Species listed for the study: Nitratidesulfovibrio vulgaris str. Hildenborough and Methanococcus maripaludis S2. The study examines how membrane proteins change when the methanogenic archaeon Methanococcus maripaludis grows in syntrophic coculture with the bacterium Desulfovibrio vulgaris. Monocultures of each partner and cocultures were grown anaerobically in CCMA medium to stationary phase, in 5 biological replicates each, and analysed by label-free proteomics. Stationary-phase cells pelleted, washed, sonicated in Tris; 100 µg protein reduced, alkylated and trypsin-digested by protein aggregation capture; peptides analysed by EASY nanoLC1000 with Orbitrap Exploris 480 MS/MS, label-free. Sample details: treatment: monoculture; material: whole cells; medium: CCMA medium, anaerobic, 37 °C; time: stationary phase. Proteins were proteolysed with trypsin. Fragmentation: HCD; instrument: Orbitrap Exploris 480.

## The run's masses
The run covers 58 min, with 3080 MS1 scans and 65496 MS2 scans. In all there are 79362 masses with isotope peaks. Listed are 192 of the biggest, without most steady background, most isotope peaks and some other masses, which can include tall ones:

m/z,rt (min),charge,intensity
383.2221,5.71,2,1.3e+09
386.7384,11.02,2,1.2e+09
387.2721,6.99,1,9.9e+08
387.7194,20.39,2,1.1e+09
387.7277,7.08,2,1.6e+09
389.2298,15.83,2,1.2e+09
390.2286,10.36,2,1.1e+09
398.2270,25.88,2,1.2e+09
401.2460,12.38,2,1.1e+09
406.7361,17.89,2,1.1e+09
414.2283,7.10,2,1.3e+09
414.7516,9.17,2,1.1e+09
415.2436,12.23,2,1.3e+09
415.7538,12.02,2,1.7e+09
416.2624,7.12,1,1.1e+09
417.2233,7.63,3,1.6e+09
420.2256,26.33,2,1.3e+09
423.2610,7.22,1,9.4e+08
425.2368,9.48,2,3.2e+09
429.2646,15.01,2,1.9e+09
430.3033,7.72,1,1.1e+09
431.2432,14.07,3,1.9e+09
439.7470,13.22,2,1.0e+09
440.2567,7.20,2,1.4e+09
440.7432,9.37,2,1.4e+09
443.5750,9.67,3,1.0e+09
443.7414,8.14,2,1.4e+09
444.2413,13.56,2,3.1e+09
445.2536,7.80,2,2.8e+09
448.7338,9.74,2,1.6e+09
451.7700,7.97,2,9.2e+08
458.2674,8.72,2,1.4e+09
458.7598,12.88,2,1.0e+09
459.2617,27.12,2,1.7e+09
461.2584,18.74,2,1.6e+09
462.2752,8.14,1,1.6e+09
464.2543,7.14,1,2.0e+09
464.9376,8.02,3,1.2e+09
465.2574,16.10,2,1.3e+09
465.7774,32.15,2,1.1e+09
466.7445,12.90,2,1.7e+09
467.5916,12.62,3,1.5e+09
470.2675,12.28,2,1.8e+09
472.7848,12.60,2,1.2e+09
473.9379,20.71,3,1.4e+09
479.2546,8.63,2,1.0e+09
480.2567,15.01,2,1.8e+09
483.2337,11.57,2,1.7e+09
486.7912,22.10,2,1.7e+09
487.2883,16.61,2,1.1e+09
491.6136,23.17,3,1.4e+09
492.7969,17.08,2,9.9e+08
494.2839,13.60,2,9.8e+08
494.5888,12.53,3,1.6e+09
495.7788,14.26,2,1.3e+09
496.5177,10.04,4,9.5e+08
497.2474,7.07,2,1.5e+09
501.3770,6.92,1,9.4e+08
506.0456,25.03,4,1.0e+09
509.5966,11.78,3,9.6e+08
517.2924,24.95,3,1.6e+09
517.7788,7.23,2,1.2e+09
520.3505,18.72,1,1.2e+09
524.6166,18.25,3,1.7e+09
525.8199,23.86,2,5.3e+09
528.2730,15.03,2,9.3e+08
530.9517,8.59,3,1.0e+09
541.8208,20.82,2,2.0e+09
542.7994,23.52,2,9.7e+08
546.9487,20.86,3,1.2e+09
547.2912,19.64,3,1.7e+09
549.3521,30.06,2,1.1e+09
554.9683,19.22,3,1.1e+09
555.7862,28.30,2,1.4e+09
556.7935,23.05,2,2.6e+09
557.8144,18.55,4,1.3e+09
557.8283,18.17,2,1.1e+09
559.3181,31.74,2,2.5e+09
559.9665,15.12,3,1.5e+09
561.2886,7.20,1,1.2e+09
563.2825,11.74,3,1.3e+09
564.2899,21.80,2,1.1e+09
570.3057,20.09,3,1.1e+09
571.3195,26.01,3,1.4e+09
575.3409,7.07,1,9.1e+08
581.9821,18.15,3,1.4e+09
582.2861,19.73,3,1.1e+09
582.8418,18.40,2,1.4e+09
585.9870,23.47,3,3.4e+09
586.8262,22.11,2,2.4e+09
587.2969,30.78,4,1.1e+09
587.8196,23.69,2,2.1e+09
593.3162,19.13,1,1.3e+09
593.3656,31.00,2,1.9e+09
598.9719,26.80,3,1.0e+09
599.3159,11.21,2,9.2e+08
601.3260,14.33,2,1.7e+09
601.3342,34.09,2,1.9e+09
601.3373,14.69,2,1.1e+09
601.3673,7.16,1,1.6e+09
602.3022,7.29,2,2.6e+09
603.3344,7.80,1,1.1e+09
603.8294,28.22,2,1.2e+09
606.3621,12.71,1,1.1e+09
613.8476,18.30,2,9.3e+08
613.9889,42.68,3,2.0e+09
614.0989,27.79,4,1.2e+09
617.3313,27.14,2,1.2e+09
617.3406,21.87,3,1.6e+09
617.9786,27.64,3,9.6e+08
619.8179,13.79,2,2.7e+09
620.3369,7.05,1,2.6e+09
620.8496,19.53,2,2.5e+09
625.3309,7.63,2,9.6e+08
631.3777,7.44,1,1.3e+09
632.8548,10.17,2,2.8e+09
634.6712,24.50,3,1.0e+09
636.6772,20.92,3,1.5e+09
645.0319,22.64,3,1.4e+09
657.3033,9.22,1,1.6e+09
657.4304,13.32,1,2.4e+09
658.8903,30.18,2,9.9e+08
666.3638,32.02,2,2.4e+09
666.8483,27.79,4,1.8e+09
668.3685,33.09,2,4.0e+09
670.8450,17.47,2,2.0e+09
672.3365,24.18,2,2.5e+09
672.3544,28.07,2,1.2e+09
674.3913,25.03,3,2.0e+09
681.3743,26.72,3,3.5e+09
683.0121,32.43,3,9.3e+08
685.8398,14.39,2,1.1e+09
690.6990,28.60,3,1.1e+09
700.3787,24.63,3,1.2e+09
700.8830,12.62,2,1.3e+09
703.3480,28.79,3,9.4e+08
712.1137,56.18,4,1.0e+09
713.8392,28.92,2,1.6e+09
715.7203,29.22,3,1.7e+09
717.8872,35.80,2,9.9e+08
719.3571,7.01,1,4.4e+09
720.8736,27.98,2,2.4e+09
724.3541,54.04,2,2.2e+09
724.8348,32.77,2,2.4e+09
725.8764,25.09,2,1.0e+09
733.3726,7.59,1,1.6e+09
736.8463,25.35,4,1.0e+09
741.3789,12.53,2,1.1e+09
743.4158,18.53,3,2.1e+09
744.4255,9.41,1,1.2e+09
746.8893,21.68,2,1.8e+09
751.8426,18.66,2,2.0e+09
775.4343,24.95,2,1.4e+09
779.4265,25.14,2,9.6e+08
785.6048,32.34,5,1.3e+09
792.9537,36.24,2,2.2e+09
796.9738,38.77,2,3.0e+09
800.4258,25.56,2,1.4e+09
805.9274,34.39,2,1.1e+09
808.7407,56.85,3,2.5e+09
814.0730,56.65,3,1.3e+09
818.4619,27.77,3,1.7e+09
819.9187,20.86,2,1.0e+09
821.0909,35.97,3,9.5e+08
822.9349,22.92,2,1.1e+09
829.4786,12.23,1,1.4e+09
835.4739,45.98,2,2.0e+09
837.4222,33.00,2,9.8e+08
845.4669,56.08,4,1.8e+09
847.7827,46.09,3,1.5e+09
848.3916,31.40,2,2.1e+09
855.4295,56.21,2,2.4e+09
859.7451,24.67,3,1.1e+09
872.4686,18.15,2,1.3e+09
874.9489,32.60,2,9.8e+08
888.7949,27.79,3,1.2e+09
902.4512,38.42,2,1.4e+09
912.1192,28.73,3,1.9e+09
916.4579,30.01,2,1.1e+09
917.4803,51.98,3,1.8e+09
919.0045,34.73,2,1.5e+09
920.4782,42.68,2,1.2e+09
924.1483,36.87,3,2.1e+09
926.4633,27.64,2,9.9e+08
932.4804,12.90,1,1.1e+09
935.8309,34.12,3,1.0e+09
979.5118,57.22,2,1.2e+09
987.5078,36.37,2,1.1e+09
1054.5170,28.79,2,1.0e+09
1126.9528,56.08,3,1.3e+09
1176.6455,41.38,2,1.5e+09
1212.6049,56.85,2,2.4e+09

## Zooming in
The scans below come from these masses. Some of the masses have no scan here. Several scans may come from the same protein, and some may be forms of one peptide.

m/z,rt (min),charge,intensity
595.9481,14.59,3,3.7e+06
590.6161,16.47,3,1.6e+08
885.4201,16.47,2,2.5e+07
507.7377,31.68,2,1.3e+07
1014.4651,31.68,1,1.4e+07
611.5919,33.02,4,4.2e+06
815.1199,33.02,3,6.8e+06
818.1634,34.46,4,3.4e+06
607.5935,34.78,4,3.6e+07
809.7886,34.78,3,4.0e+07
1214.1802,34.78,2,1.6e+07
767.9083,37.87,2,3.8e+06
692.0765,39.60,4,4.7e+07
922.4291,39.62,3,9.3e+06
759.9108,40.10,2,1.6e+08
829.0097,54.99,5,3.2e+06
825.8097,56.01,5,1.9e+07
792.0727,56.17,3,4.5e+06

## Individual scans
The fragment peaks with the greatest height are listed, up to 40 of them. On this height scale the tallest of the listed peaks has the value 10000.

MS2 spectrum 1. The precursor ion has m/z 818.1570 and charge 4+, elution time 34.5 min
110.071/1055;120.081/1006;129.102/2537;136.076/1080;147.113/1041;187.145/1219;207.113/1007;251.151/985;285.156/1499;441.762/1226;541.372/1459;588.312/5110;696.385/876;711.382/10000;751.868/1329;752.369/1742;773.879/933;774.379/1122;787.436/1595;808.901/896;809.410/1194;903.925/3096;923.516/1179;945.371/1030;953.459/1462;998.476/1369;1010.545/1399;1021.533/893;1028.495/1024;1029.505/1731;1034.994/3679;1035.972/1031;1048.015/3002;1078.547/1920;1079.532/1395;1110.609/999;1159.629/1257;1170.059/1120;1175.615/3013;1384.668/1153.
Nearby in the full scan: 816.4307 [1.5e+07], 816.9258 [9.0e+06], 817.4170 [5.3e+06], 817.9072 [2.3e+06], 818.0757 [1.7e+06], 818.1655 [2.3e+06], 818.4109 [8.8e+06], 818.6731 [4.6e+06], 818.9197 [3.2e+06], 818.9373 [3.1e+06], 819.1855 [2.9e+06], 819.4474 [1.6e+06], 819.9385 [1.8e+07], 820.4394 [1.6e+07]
Peptide candidates: {"MAEEHAEFLGANVSHKIMVPGSFDMPLAIK": "90%"}
Protein: 6,7-dimethyl-8-ribityllumazine synthase (ribH, P61730)
Fragment ions: imm H 110.071, imm F 120.081, y1-18 129.102, y1 147.113, ANV internal 285.156, y5 541.372, y11^2+ 588.312, y7 787.436, b8 945.371, b18^2+ 998.476, y9 1021.533, b19^2+ 1048.015, y10 1078.547, y11 1175.615

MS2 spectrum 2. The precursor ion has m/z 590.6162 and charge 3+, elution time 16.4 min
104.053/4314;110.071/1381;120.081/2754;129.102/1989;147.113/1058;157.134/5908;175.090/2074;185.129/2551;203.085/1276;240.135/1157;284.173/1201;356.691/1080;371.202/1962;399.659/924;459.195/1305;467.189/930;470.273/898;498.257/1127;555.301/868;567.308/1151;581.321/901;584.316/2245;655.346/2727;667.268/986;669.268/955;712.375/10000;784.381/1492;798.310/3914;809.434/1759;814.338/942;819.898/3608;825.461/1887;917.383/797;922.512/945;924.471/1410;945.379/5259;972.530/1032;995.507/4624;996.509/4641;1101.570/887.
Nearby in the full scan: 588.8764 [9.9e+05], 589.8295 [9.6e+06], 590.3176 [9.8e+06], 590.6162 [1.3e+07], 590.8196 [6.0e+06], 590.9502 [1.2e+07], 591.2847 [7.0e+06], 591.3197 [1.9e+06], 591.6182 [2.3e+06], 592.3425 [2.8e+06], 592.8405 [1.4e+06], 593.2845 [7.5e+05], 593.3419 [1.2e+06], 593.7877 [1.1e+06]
Peptide candidates: {"MAEEHAEFLGANVSHK": "99%"}
Protein: 6,7-dimethyl-8-ribityllumazine synthase (ribH, P61730)
Fragment ions: imm M 104.053, imm H 110.071, imm F 120.081, y1-18 129.102, y1 147.113, a2 175.090, b2 203.085, y2 284.173, y7^2+ 356.691, y3 371.202, b7^2+ 399.659, AEEH internal 467.189, y4 470.273, y5 584.316, b6 669.268, y7 712.375, y14^2+ 784.381, b7 798.310, y15^2+ 819.898, y8 825.461, a8 917.383, b8 945.379, y9 972.530, y10 1101.570

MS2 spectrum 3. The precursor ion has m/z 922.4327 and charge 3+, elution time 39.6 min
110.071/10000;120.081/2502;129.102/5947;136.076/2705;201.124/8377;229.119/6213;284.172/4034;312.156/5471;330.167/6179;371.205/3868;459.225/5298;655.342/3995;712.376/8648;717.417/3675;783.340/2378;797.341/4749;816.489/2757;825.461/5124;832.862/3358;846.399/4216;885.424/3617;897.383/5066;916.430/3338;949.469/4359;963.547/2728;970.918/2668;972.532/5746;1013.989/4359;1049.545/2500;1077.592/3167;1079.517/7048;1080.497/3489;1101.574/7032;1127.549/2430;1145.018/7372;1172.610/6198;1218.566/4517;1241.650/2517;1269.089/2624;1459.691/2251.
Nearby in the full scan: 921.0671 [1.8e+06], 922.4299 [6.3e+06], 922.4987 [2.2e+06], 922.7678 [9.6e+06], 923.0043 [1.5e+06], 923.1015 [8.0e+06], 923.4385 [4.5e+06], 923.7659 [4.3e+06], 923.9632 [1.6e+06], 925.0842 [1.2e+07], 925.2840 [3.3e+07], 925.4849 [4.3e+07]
Against scan 2, this peptide measures about 995.45 Da heavier. Shared peaks include scan 2's y2, y3, y7, y8, y9 and y10. Moved by the same mass, divided by the ion's charge: that scan's b7^2+ to 897.383 (b15^2+ here).
Peptide candidates: {"DLTFMMEKMAEEHAEFLGANVSHK": "99%"}
Protein: 6,7-dimethyl-8-ribityllumazine synthase (ribH, P61730)
Fragment ions: imm H 110.071, imm F 120.081, y1-18 129.102, a2 201.124, b2 229.119, y2 284.172, b3-18 312.156, b3 330.167, y3 371.205, b4-18 459.225, y7 712.376, b13^2+ 797.341, y8 825.461, b14^2+ 832.862, y22^3+ 846.399, y16^2+ 885.424, b15^2+ 897.383, p-18^3+ 916.430, y17^2+ 949.469, b16^2+ 970.918, y9 972.532, y18^2+ 1013.989, y19^2+ 1079.517, y10 1101.574, y11 1172.610, y21^2+ 1218.566, y22^2+ 1269.089

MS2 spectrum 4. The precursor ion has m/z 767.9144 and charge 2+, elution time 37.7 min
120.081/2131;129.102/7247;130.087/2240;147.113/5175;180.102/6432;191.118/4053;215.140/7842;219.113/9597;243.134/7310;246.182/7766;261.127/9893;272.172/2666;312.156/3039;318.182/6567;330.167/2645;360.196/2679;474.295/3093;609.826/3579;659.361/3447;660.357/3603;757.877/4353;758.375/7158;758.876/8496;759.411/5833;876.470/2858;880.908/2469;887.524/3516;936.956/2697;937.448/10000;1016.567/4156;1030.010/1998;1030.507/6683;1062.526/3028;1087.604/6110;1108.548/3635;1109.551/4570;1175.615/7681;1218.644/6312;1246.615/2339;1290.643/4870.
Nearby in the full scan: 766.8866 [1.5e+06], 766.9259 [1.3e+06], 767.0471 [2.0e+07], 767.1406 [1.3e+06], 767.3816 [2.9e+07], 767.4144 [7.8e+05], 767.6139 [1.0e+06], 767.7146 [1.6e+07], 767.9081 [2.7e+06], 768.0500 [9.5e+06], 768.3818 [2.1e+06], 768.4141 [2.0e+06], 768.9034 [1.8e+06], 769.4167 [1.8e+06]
Peptide candidates: {"IM(+15.99)VPGSFDMPLAIK": "60%", "other": "40%"}
Protein: 6,7-dimethyl-8-ribityllumazine synthase (ribH, P61730), if the peptide is right
Fragment ions: imm F 120.081, y1-18 129.102, y1-17 130.087, y1 147.113, b2 261.127, b3 360.196, y11 1175.615

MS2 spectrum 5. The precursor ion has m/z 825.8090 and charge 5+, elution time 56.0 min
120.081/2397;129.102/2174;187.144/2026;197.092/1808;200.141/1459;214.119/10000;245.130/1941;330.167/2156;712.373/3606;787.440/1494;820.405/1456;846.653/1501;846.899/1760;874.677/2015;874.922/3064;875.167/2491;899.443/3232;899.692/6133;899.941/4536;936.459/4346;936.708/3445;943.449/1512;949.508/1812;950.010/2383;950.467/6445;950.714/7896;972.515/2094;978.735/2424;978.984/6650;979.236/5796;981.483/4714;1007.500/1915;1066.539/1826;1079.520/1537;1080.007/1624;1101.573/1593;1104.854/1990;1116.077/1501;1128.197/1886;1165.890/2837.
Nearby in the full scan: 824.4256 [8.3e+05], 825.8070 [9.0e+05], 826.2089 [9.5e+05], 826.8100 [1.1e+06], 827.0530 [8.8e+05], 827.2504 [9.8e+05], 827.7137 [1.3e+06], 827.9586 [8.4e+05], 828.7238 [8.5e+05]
Peptide candidates: {"VNLGFVIAEFNRDLTFMMEKMAEEHAEFLGANVSHK": "60%", "other": "40%"}
Protein: 6,7-dimethyl-8-ribityllumazine synthase (ribH, P61730), if the peptide is right
Fragment ions: imm F 120.081, y1-18 129.102, b2-17 197.092, b2 214.119, DLT internal 330.167, y7 712.373, y10 1101.573, y29^3+ 1128.197, y30^3+ 1165.890

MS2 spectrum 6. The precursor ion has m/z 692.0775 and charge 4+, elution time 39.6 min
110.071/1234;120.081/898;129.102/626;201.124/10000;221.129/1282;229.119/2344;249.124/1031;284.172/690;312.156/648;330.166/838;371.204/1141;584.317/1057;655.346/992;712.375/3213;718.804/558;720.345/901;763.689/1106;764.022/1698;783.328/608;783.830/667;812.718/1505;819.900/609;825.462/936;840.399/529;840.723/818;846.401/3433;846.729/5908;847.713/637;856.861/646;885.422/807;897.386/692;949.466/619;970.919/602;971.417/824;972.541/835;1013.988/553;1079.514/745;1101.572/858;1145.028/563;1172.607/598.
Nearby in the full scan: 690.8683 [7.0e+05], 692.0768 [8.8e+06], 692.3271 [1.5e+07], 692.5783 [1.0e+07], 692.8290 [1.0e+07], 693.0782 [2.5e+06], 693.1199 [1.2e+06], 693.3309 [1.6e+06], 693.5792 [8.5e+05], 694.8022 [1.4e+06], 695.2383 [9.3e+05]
Same neutral mass as scan 3, in a different charge state and at about the same time. Shared peaks include scan 3's y8, y10, y11, y16^2+, y17^2+, y18^2+, y19^2+ and y22^3+.
Peptide candidates: {"DLTFMMEKMAEEHAEFLGANVSHK": "99%"}
Protein: 6,7-dimethyl-8-ribityllumazine synthase (ribH, P61730)
Fragment ions: imm H 110.071, imm F 120.081, y1-18 129.102, a2 201.124, TF-28 internal 221.129, b2 229.119, TF internal 249.124, y2 284.172, b3-18 312.156, b3 330.166, y3 371.204, y5 584.317, y6 655.346, y7 712.375, y20^3+ 763.689, y20^3+ 13C 764.022, y21^3+ 812.718, y15^2+ 819.900, y8 825.462, y22^3+ 846.401, y22^3+ 13C 846.729, y16^2+ 885.422, b15^2+ 897.386, y17^2+ 949.466, b16^2+ 970.919, b16^2+ 13C 971.417, y18^2+ 1013.988, y19^2+ 1079.514, y10 1101.572, y20^2+ 1145.028, y11 1172.607

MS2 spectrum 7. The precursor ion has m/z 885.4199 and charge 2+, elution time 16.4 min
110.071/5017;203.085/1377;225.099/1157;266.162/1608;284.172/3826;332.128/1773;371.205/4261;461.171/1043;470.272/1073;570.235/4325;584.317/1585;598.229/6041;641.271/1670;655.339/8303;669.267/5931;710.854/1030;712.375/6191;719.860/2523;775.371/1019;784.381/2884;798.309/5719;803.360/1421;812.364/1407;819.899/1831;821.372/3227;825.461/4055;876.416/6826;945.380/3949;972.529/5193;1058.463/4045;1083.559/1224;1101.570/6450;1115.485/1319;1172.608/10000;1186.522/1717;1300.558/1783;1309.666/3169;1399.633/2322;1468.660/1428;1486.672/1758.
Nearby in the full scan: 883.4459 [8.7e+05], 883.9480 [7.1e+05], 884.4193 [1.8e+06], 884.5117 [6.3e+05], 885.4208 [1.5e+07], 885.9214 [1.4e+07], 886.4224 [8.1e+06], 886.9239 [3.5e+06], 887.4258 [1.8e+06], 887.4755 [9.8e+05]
The same neutral mass as scan 2, in a different charge state and at about the same time. Shared peaks include that scan's y4, y5, y7, y8, y9, y10, y14^2+ and y15^2+.
Peptide candidates: {"MAEEHAEFLGANVSHK": "99%"}
Protein: 6,7-dimethyl-8-ribityllumazine synthase (ribH, P61730)
Fragment ions: imm H 110.071, b2 203.085, SH internal 225.099, y2-18 266.162, y2 284.172, b3 332.128, y3 371.205, b4 461.171, y4 470.272, a5 570.235, y5 584.317, b5 598.229, a6 641.271, y12^2+ 655.339, b6 669.267, y13-18^2+ 710.854, y7 712.375, y13^2+ 719.860, y14-18^2+ 775.371, y14^2+ 784.381, b7 798.309, b15-18^2+ 803.360, b15^2+ 812.364, y15^2+ 819.899, y8 825.461, p-18^2+ 876.416, b8 945.380, y9 972.529, b9 1058.463, y10-18 1083.559, y10 1101.570, b10 1115.485, y11 1172.608, b11 1186.522, b12 1300.558, y12 1309.666, b13 1399.633, b14-18 1468.660, b14 1486.672

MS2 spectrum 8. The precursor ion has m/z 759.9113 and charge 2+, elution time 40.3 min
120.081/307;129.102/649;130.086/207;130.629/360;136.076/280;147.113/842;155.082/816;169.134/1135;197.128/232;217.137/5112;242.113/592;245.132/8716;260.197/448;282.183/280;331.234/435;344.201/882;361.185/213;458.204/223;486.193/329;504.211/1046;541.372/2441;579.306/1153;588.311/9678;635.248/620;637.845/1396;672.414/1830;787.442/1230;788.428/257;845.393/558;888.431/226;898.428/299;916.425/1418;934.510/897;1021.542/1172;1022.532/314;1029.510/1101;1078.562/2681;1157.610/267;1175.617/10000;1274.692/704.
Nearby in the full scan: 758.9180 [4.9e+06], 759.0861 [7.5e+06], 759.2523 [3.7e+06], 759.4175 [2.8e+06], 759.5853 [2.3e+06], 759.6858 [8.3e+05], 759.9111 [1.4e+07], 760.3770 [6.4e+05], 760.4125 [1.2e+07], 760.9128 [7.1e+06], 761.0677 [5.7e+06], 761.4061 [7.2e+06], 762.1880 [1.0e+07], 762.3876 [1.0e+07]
Compared with scan 1, this peptide measures about 1750.79 Da lighter. Shared peaks include that scan's y1, y5, y7, y9, y10, y11 and y11^2+.
Peptide candidates: {"IMVPGSFDMPLAIK": "99%"}
Protein: 6,7-dimethyl-8-ribityllumazine synthase (ribH, P61730)
Fragment ions: imm F 120.081, y1-18 129.102, y1-17 130.086, y1 147.113, PG internal 155.082, VP-28 internal 169.134, VP internal 197.128, a2 217.137, PGS internal 242.113, b2 245.132, y2 260.197, PLA internal 282.183, y3 331.234, b3 344.201, PGSFD internal 504.211, y5 541.372, y11-18^2+ 579.306, y11^2+ 588.311, PGSFDM internal 635.248, y12^2+ 637.845, y6 672.414, y7 787.442, y8 934.510, y9 1021.542, y10 1078.562, y11-18 1157.610, y11 1175.617, y12 1274.692

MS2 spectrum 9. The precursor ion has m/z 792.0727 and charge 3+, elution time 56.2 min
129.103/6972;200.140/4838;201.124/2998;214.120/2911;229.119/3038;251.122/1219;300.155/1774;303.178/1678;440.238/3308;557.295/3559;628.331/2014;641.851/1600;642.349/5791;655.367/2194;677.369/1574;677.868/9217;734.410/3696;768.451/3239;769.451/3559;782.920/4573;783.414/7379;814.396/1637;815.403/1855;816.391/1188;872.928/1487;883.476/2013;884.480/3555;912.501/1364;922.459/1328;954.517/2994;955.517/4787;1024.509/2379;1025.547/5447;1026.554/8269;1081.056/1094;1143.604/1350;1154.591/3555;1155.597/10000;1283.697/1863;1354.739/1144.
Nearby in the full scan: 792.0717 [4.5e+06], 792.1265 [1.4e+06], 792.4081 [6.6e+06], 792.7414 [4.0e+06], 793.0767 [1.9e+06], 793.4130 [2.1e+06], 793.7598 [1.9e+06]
Peptide candidates: {"VNLGFVIAEFNRDLTFMMEK": "90%"}
Protein: 6,7-dimethyl-8-ribityllumazine synthase (ribH, P61730)
Fragment ions: y1-18 129.103, b2 214.120, y13^2+ 816.391, y14^2+ 872.928, y15^2+ 922.459, y17^2+ 1024.509, y18^2+ 1081.056

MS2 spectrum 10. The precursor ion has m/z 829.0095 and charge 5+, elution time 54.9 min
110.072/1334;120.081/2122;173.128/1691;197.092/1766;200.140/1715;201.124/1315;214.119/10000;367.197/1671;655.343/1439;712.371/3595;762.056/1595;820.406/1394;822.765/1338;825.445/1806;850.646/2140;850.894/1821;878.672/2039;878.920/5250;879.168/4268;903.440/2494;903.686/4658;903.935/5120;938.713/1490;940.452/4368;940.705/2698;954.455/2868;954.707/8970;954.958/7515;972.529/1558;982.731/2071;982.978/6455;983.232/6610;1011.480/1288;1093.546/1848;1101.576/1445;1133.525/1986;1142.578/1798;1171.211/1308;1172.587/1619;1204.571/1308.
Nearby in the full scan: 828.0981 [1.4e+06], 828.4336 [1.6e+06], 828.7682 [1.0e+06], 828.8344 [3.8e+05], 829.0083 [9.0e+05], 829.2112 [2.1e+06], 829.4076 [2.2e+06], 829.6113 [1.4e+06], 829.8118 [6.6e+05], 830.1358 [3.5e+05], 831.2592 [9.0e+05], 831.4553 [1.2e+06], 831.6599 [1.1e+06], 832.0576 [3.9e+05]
Peptide candidates: {"VNLGFVIAEFNRDLTFMMEKM(+15.99)AEEHAEFLGANVSHK": "30%", "VNLGFVIAEFNRDLTFMM(+15.99)EKMAEEHAEFLGANVSHK": "30%", "VNLGFVIAEFNRDLTFM(+15.99)MEKMAEEHAEFLGANVSHK": "30%"}
Same sequence; the site is what is uncertain.
Protein: 6,7-dimethyl-8-ribityllumazine synthase (ribH, P61730)
Fragment ions under the best match: imm H 110.072, imm F 120.081, b2-17 197.092, b2 214.119, b4-17 367.197, y6 655.343, y7 712.371, y8 825.445, y9 972.529, y10 1101.576, y29^3+ 1133.525, y30^3+ 1171.211, y11 1172.587

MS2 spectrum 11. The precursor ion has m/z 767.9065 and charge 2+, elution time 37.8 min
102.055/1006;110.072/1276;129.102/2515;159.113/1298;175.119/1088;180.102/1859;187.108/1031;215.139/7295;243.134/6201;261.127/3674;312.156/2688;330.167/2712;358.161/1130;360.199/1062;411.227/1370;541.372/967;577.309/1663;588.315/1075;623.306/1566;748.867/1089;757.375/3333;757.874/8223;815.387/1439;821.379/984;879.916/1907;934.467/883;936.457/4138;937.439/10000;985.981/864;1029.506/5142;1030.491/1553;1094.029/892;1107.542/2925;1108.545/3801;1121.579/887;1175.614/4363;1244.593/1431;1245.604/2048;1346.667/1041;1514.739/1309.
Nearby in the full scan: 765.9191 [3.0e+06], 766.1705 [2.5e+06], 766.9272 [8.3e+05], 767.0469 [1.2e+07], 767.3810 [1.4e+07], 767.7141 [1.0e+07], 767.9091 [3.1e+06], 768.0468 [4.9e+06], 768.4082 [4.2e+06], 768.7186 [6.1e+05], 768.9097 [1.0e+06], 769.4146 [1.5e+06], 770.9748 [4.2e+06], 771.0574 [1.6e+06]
Compared with scan 8, the neutral mass is about 15.99 Da heavier. Recurring here: scan 8's y5, y11 and y11^2+. Moved by the same mass: scan 8's b2 to 261.127, b3 to 360.199.
Peptide candidates: {"IM(+15.99)VPGSFDMPLAIK": "60%", "other": "40%"}
Protein: 6,7-dimethyl-8-ribityllumazine synthase (ribH, P61730), if the peptide is right
Fragment ions: y1-18 129.102, b2 261.127, b3 360.199, y5 541.372, y11^2+ 588.315, y11 1175.614
Probable co-eluting peptide: IESVLEDPATHGIPSWMFNR (3+, m/z 767.05): y1 175.119, b2 243.134, b3 330.167, y7 937.439, y9 1107.542, y10 1244.593

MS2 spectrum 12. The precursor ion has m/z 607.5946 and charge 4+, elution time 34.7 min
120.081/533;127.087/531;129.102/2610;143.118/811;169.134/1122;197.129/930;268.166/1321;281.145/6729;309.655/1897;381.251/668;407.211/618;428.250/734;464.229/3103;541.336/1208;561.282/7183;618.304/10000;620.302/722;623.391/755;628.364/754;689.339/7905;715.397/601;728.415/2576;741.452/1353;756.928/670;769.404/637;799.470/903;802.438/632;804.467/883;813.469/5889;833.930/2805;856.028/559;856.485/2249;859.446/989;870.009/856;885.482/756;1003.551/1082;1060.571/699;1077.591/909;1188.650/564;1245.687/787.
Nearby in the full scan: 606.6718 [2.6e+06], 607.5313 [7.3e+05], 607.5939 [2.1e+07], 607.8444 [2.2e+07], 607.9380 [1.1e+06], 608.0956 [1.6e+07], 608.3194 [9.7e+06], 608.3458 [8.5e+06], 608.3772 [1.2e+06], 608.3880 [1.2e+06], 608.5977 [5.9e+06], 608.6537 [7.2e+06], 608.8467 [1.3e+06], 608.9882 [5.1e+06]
Peptide candidates: {"KIADLSLDFGKPVALGIAGPGMTR": "99%"}
Protein: 6,7-dimethyl-8-ribityllumazine synthase (ribH, P61730)
Fragment ions: imm F 120.081, PV-28 internal 169.134, PV internal 197.129, PVA internal 268.166, y5^2+ 281.145, y6^2+ 309.655, PVAL internal 381.251, y3 407.211, b4 428.250, y4 464.229, b5 541.336, y5 561.282, y6 618.304, b6 628.364, y7 689.339, b14^2+ 728.415, b7 741.452, b16-18^2+ 804.467, b16^2+ 813.469, b8 856.485, y9 859.446, b17^2+ 870.009, b9 1003.551, b10 1060.571

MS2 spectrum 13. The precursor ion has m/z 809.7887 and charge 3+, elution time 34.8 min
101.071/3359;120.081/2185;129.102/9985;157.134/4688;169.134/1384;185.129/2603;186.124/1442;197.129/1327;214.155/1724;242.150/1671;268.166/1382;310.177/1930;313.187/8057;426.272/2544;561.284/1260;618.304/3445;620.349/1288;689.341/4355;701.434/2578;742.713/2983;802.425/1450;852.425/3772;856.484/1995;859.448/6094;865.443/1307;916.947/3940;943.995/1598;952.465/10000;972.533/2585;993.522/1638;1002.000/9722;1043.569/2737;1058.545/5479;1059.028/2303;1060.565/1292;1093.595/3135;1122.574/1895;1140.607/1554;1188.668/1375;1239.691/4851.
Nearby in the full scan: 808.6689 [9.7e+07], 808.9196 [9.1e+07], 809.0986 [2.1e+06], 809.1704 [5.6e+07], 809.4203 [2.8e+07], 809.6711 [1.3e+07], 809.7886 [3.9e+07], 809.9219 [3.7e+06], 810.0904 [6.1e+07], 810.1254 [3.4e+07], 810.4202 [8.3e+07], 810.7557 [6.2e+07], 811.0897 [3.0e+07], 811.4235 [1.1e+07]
The same neutral mass as scan 12, at another charge and at about the same time. Shared peaks include that scan's b8, b10, y5, y6, y7 and y9.
Peptide candidates: {"KIADLSLDFGKPVALGIAGPGMTR": "99%"}
Protein: 6,7-dimethyl-8-ribityllumazine synthase (ribH, P61730)
Fragment ions: imm F 120.081, ALG internal 242.150, PVA internal 268.166, y5 561.284, y6 618.304, y13^2+ 620.349, y7 689.341, y8 802.425, b8 856.484, y9 859.448, y10 972.533, y11 1043.569, b10 1060.565, y22^2+ 1093.595, b11 1188.668, y13 1239.691
Probable co-eluting peptide: AIQIVAESAQNYFKNEAQLYK (3+, m/z 810.09): b2 185.129, y2 310.177, b3 313.187, b4 426.272, y7 865.443, y9 1140.607

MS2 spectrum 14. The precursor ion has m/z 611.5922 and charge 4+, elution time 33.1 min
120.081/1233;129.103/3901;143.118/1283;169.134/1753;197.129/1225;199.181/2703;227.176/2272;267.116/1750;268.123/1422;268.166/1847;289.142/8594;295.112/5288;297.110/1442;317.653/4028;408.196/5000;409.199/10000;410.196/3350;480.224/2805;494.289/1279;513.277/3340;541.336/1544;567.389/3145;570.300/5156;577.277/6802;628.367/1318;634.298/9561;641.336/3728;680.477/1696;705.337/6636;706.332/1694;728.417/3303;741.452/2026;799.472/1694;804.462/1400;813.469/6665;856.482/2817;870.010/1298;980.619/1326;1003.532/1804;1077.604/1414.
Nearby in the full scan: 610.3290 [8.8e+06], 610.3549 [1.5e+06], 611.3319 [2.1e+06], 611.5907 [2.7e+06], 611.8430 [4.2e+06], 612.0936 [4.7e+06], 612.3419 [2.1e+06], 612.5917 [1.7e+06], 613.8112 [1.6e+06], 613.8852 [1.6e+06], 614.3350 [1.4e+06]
Relative to scan 12, this peptide measures about 15.99 Da heavier. The peaks in common include scan 12's b5, b6, b7, b8, b14^2+, b16^2+ and b17^2+. Moved by the same mass, divided by the ion's charge: scan 12's y4 to 480.224, y5 to 577.277, y5^2+ to 289.142, y6 to 634.298, y6^2+ to 317.653.
Peptide candidates: {"KIADLSLDFGKPVALGIAGPGM(+15.99)TR": "90%"}
Protein: 6,7-dimethyl-8-ribityllumazine synthase (ribH, P61730)
Fragment ions: imm F 120.081, PV-28 internal 169.134, PV internal 197.129, PVA internal 268.166, y5^2+ 289.142, y6^2+ 317.653, y4 480.224, y5-64 513.277, b5 541.336, y6-64 570.300, y5 577.277, b6 628.367, y6 634.298, y7-64 641.336, y7 705.337, b14^2+ 728.417, b7 741.452, b16-18^2+ 804.462, b16^2+ 813.469, b8 856.482, b17^2+ 870.010

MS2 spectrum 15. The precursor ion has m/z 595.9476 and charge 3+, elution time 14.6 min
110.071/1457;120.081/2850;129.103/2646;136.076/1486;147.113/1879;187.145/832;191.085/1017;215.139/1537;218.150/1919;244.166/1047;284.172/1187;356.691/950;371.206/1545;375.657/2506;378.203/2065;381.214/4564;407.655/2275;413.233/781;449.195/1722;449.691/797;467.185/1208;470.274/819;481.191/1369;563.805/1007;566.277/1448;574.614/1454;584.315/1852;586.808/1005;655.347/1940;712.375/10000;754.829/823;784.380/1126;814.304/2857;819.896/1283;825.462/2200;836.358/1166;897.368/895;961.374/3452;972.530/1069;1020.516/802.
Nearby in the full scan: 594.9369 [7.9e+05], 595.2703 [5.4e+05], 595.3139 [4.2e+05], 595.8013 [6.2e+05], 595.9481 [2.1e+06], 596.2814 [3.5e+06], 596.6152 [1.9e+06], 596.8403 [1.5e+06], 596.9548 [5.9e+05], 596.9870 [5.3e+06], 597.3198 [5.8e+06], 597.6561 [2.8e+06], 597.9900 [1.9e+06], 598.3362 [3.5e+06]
Relative to scan 2, this peptide measures about 15.99 Da heavier. The peaks in common include that scan's y4, y5, y7, y7^2+, y8, y9, y14^2+ and y15^2+. Moved by the same mass, divided by the ion's charge: scan 2's b7 to 814.304, b7^2+ to 407.655, b8 to 961.374.
Peptide candidates: {"M(+15.99)AEEHAEFLGANVSHK": "99%"}
Protein: 6,7-dimethyl-8-ribityllumazine synthase (ribH, P61730)
Fragment ions: imm H 110.071, imm F 120.081, y1-18 129.103, y1 147.113, a2 191.085, y2 284.172, y7^2+ 356.691, y3 371.206, b7^2+ 407.655, y8^2+ 413.233, y4 470.274, b8^2+ 481.191, p-64^3+ 574.614, y5 584.315, y11^2+ 586.808, y7 712.375, y14^2+ 784.380, b7 814.304, y15^2+ 819.896, y8 825.462, b8 961.374, y9 972.530

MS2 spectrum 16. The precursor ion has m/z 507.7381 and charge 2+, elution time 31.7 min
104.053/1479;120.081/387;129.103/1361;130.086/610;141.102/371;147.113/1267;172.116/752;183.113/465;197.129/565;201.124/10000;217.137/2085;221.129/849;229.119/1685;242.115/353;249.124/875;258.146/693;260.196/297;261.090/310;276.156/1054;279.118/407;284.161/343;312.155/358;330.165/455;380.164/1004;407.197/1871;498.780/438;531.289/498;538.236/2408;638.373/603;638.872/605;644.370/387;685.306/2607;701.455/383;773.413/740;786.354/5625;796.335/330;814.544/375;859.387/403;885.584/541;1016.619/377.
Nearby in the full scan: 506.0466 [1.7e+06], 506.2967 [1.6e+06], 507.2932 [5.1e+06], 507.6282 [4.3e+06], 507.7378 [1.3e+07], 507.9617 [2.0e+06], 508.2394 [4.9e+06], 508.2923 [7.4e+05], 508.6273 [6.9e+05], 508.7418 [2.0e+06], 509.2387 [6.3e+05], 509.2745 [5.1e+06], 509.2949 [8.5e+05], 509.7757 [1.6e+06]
Peptide candidates: {"DLTFMMEK": "99%"}
Protein: 6,7-dimethyl-8-ribityllumazine synthase (ribH, P61730)
Fragment ions: imm M 104.053, imm F 120.081, y1-18 129.103, y1-17 130.086, y1 147.113, a2 201.124, TF-28 internal 221.129, b2 229.119, TF internal 249.124, y2-18 258.146, ME internal 261.090, y2 276.156, FM internal 279.118, b3-18 312.155, b3 330.165, TFM internal 380.164, y3 407.197, y4 538.236, y5 685.306, y6 786.354

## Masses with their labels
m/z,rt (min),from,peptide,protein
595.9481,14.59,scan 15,M(+15.99)AEEHAEFLGANVSHK,ribH
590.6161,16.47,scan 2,MAEEHAEFLGANVSHK,ribH
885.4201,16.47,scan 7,MAEEHAEFLGANVSHK,ribH
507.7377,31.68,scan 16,DLTFMMEK,ribH
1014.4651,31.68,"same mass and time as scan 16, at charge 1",DLTFMMEK,ribH
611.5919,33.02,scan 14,KIADLSLDFGKPVALGIAGPGM(+15.99)TR,ribH
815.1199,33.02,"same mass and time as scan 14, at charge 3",KIADLSLDFGKPVALGIAGPGM(+15.99)TR,ribH
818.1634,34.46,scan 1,MAEEHAEFLGANVSHKIMVPGSFDMPLAIK,ribH
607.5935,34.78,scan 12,KIADLSLDFGKPVALGIAGPGMTR,ribH
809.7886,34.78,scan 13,KIADLSLDFGKPVALGIAGPGMTR,ribH
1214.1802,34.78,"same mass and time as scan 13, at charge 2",KIADLSLDFGKPVALGIAGPGMTR,ribH
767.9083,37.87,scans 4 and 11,IM(+15.99)VPGSFDMPLAIK (uncertain),"ribH, if the peptide is right"
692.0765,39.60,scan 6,DLTFMMEKMAEEHAEFLGANVSHK,ribH
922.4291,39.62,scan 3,DLTFMMEKMAEEHAEFLGANVSHK,ribH
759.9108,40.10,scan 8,IMVPGSFDMPLAIK,ribH
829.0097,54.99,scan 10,VNLGFVIAEFNRDLTFMMEKM(+15.99)AEEHAEFLGANVSHK (site uncertain),ribH
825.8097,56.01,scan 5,VNLGFVIAEFNRDLTFMMEKMAEEHAEFLGANVSHK (uncertain),"ribH, if the peptide is right"
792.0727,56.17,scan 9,VNLGFVIAEFNRDLTFMMEK,ribH

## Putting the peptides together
- Scans 1, 2, 3, 6, 7, 8, 9, 10, 12, 13, 14, 15 and 16: 8 peptides of 6,7-dimethyl-8-ribityllumazine synthase (ribH, P61730). These scans cover residues 2-51 and 86-109 of its 137 residues. Scans 4, 5 and 11 may belong here too.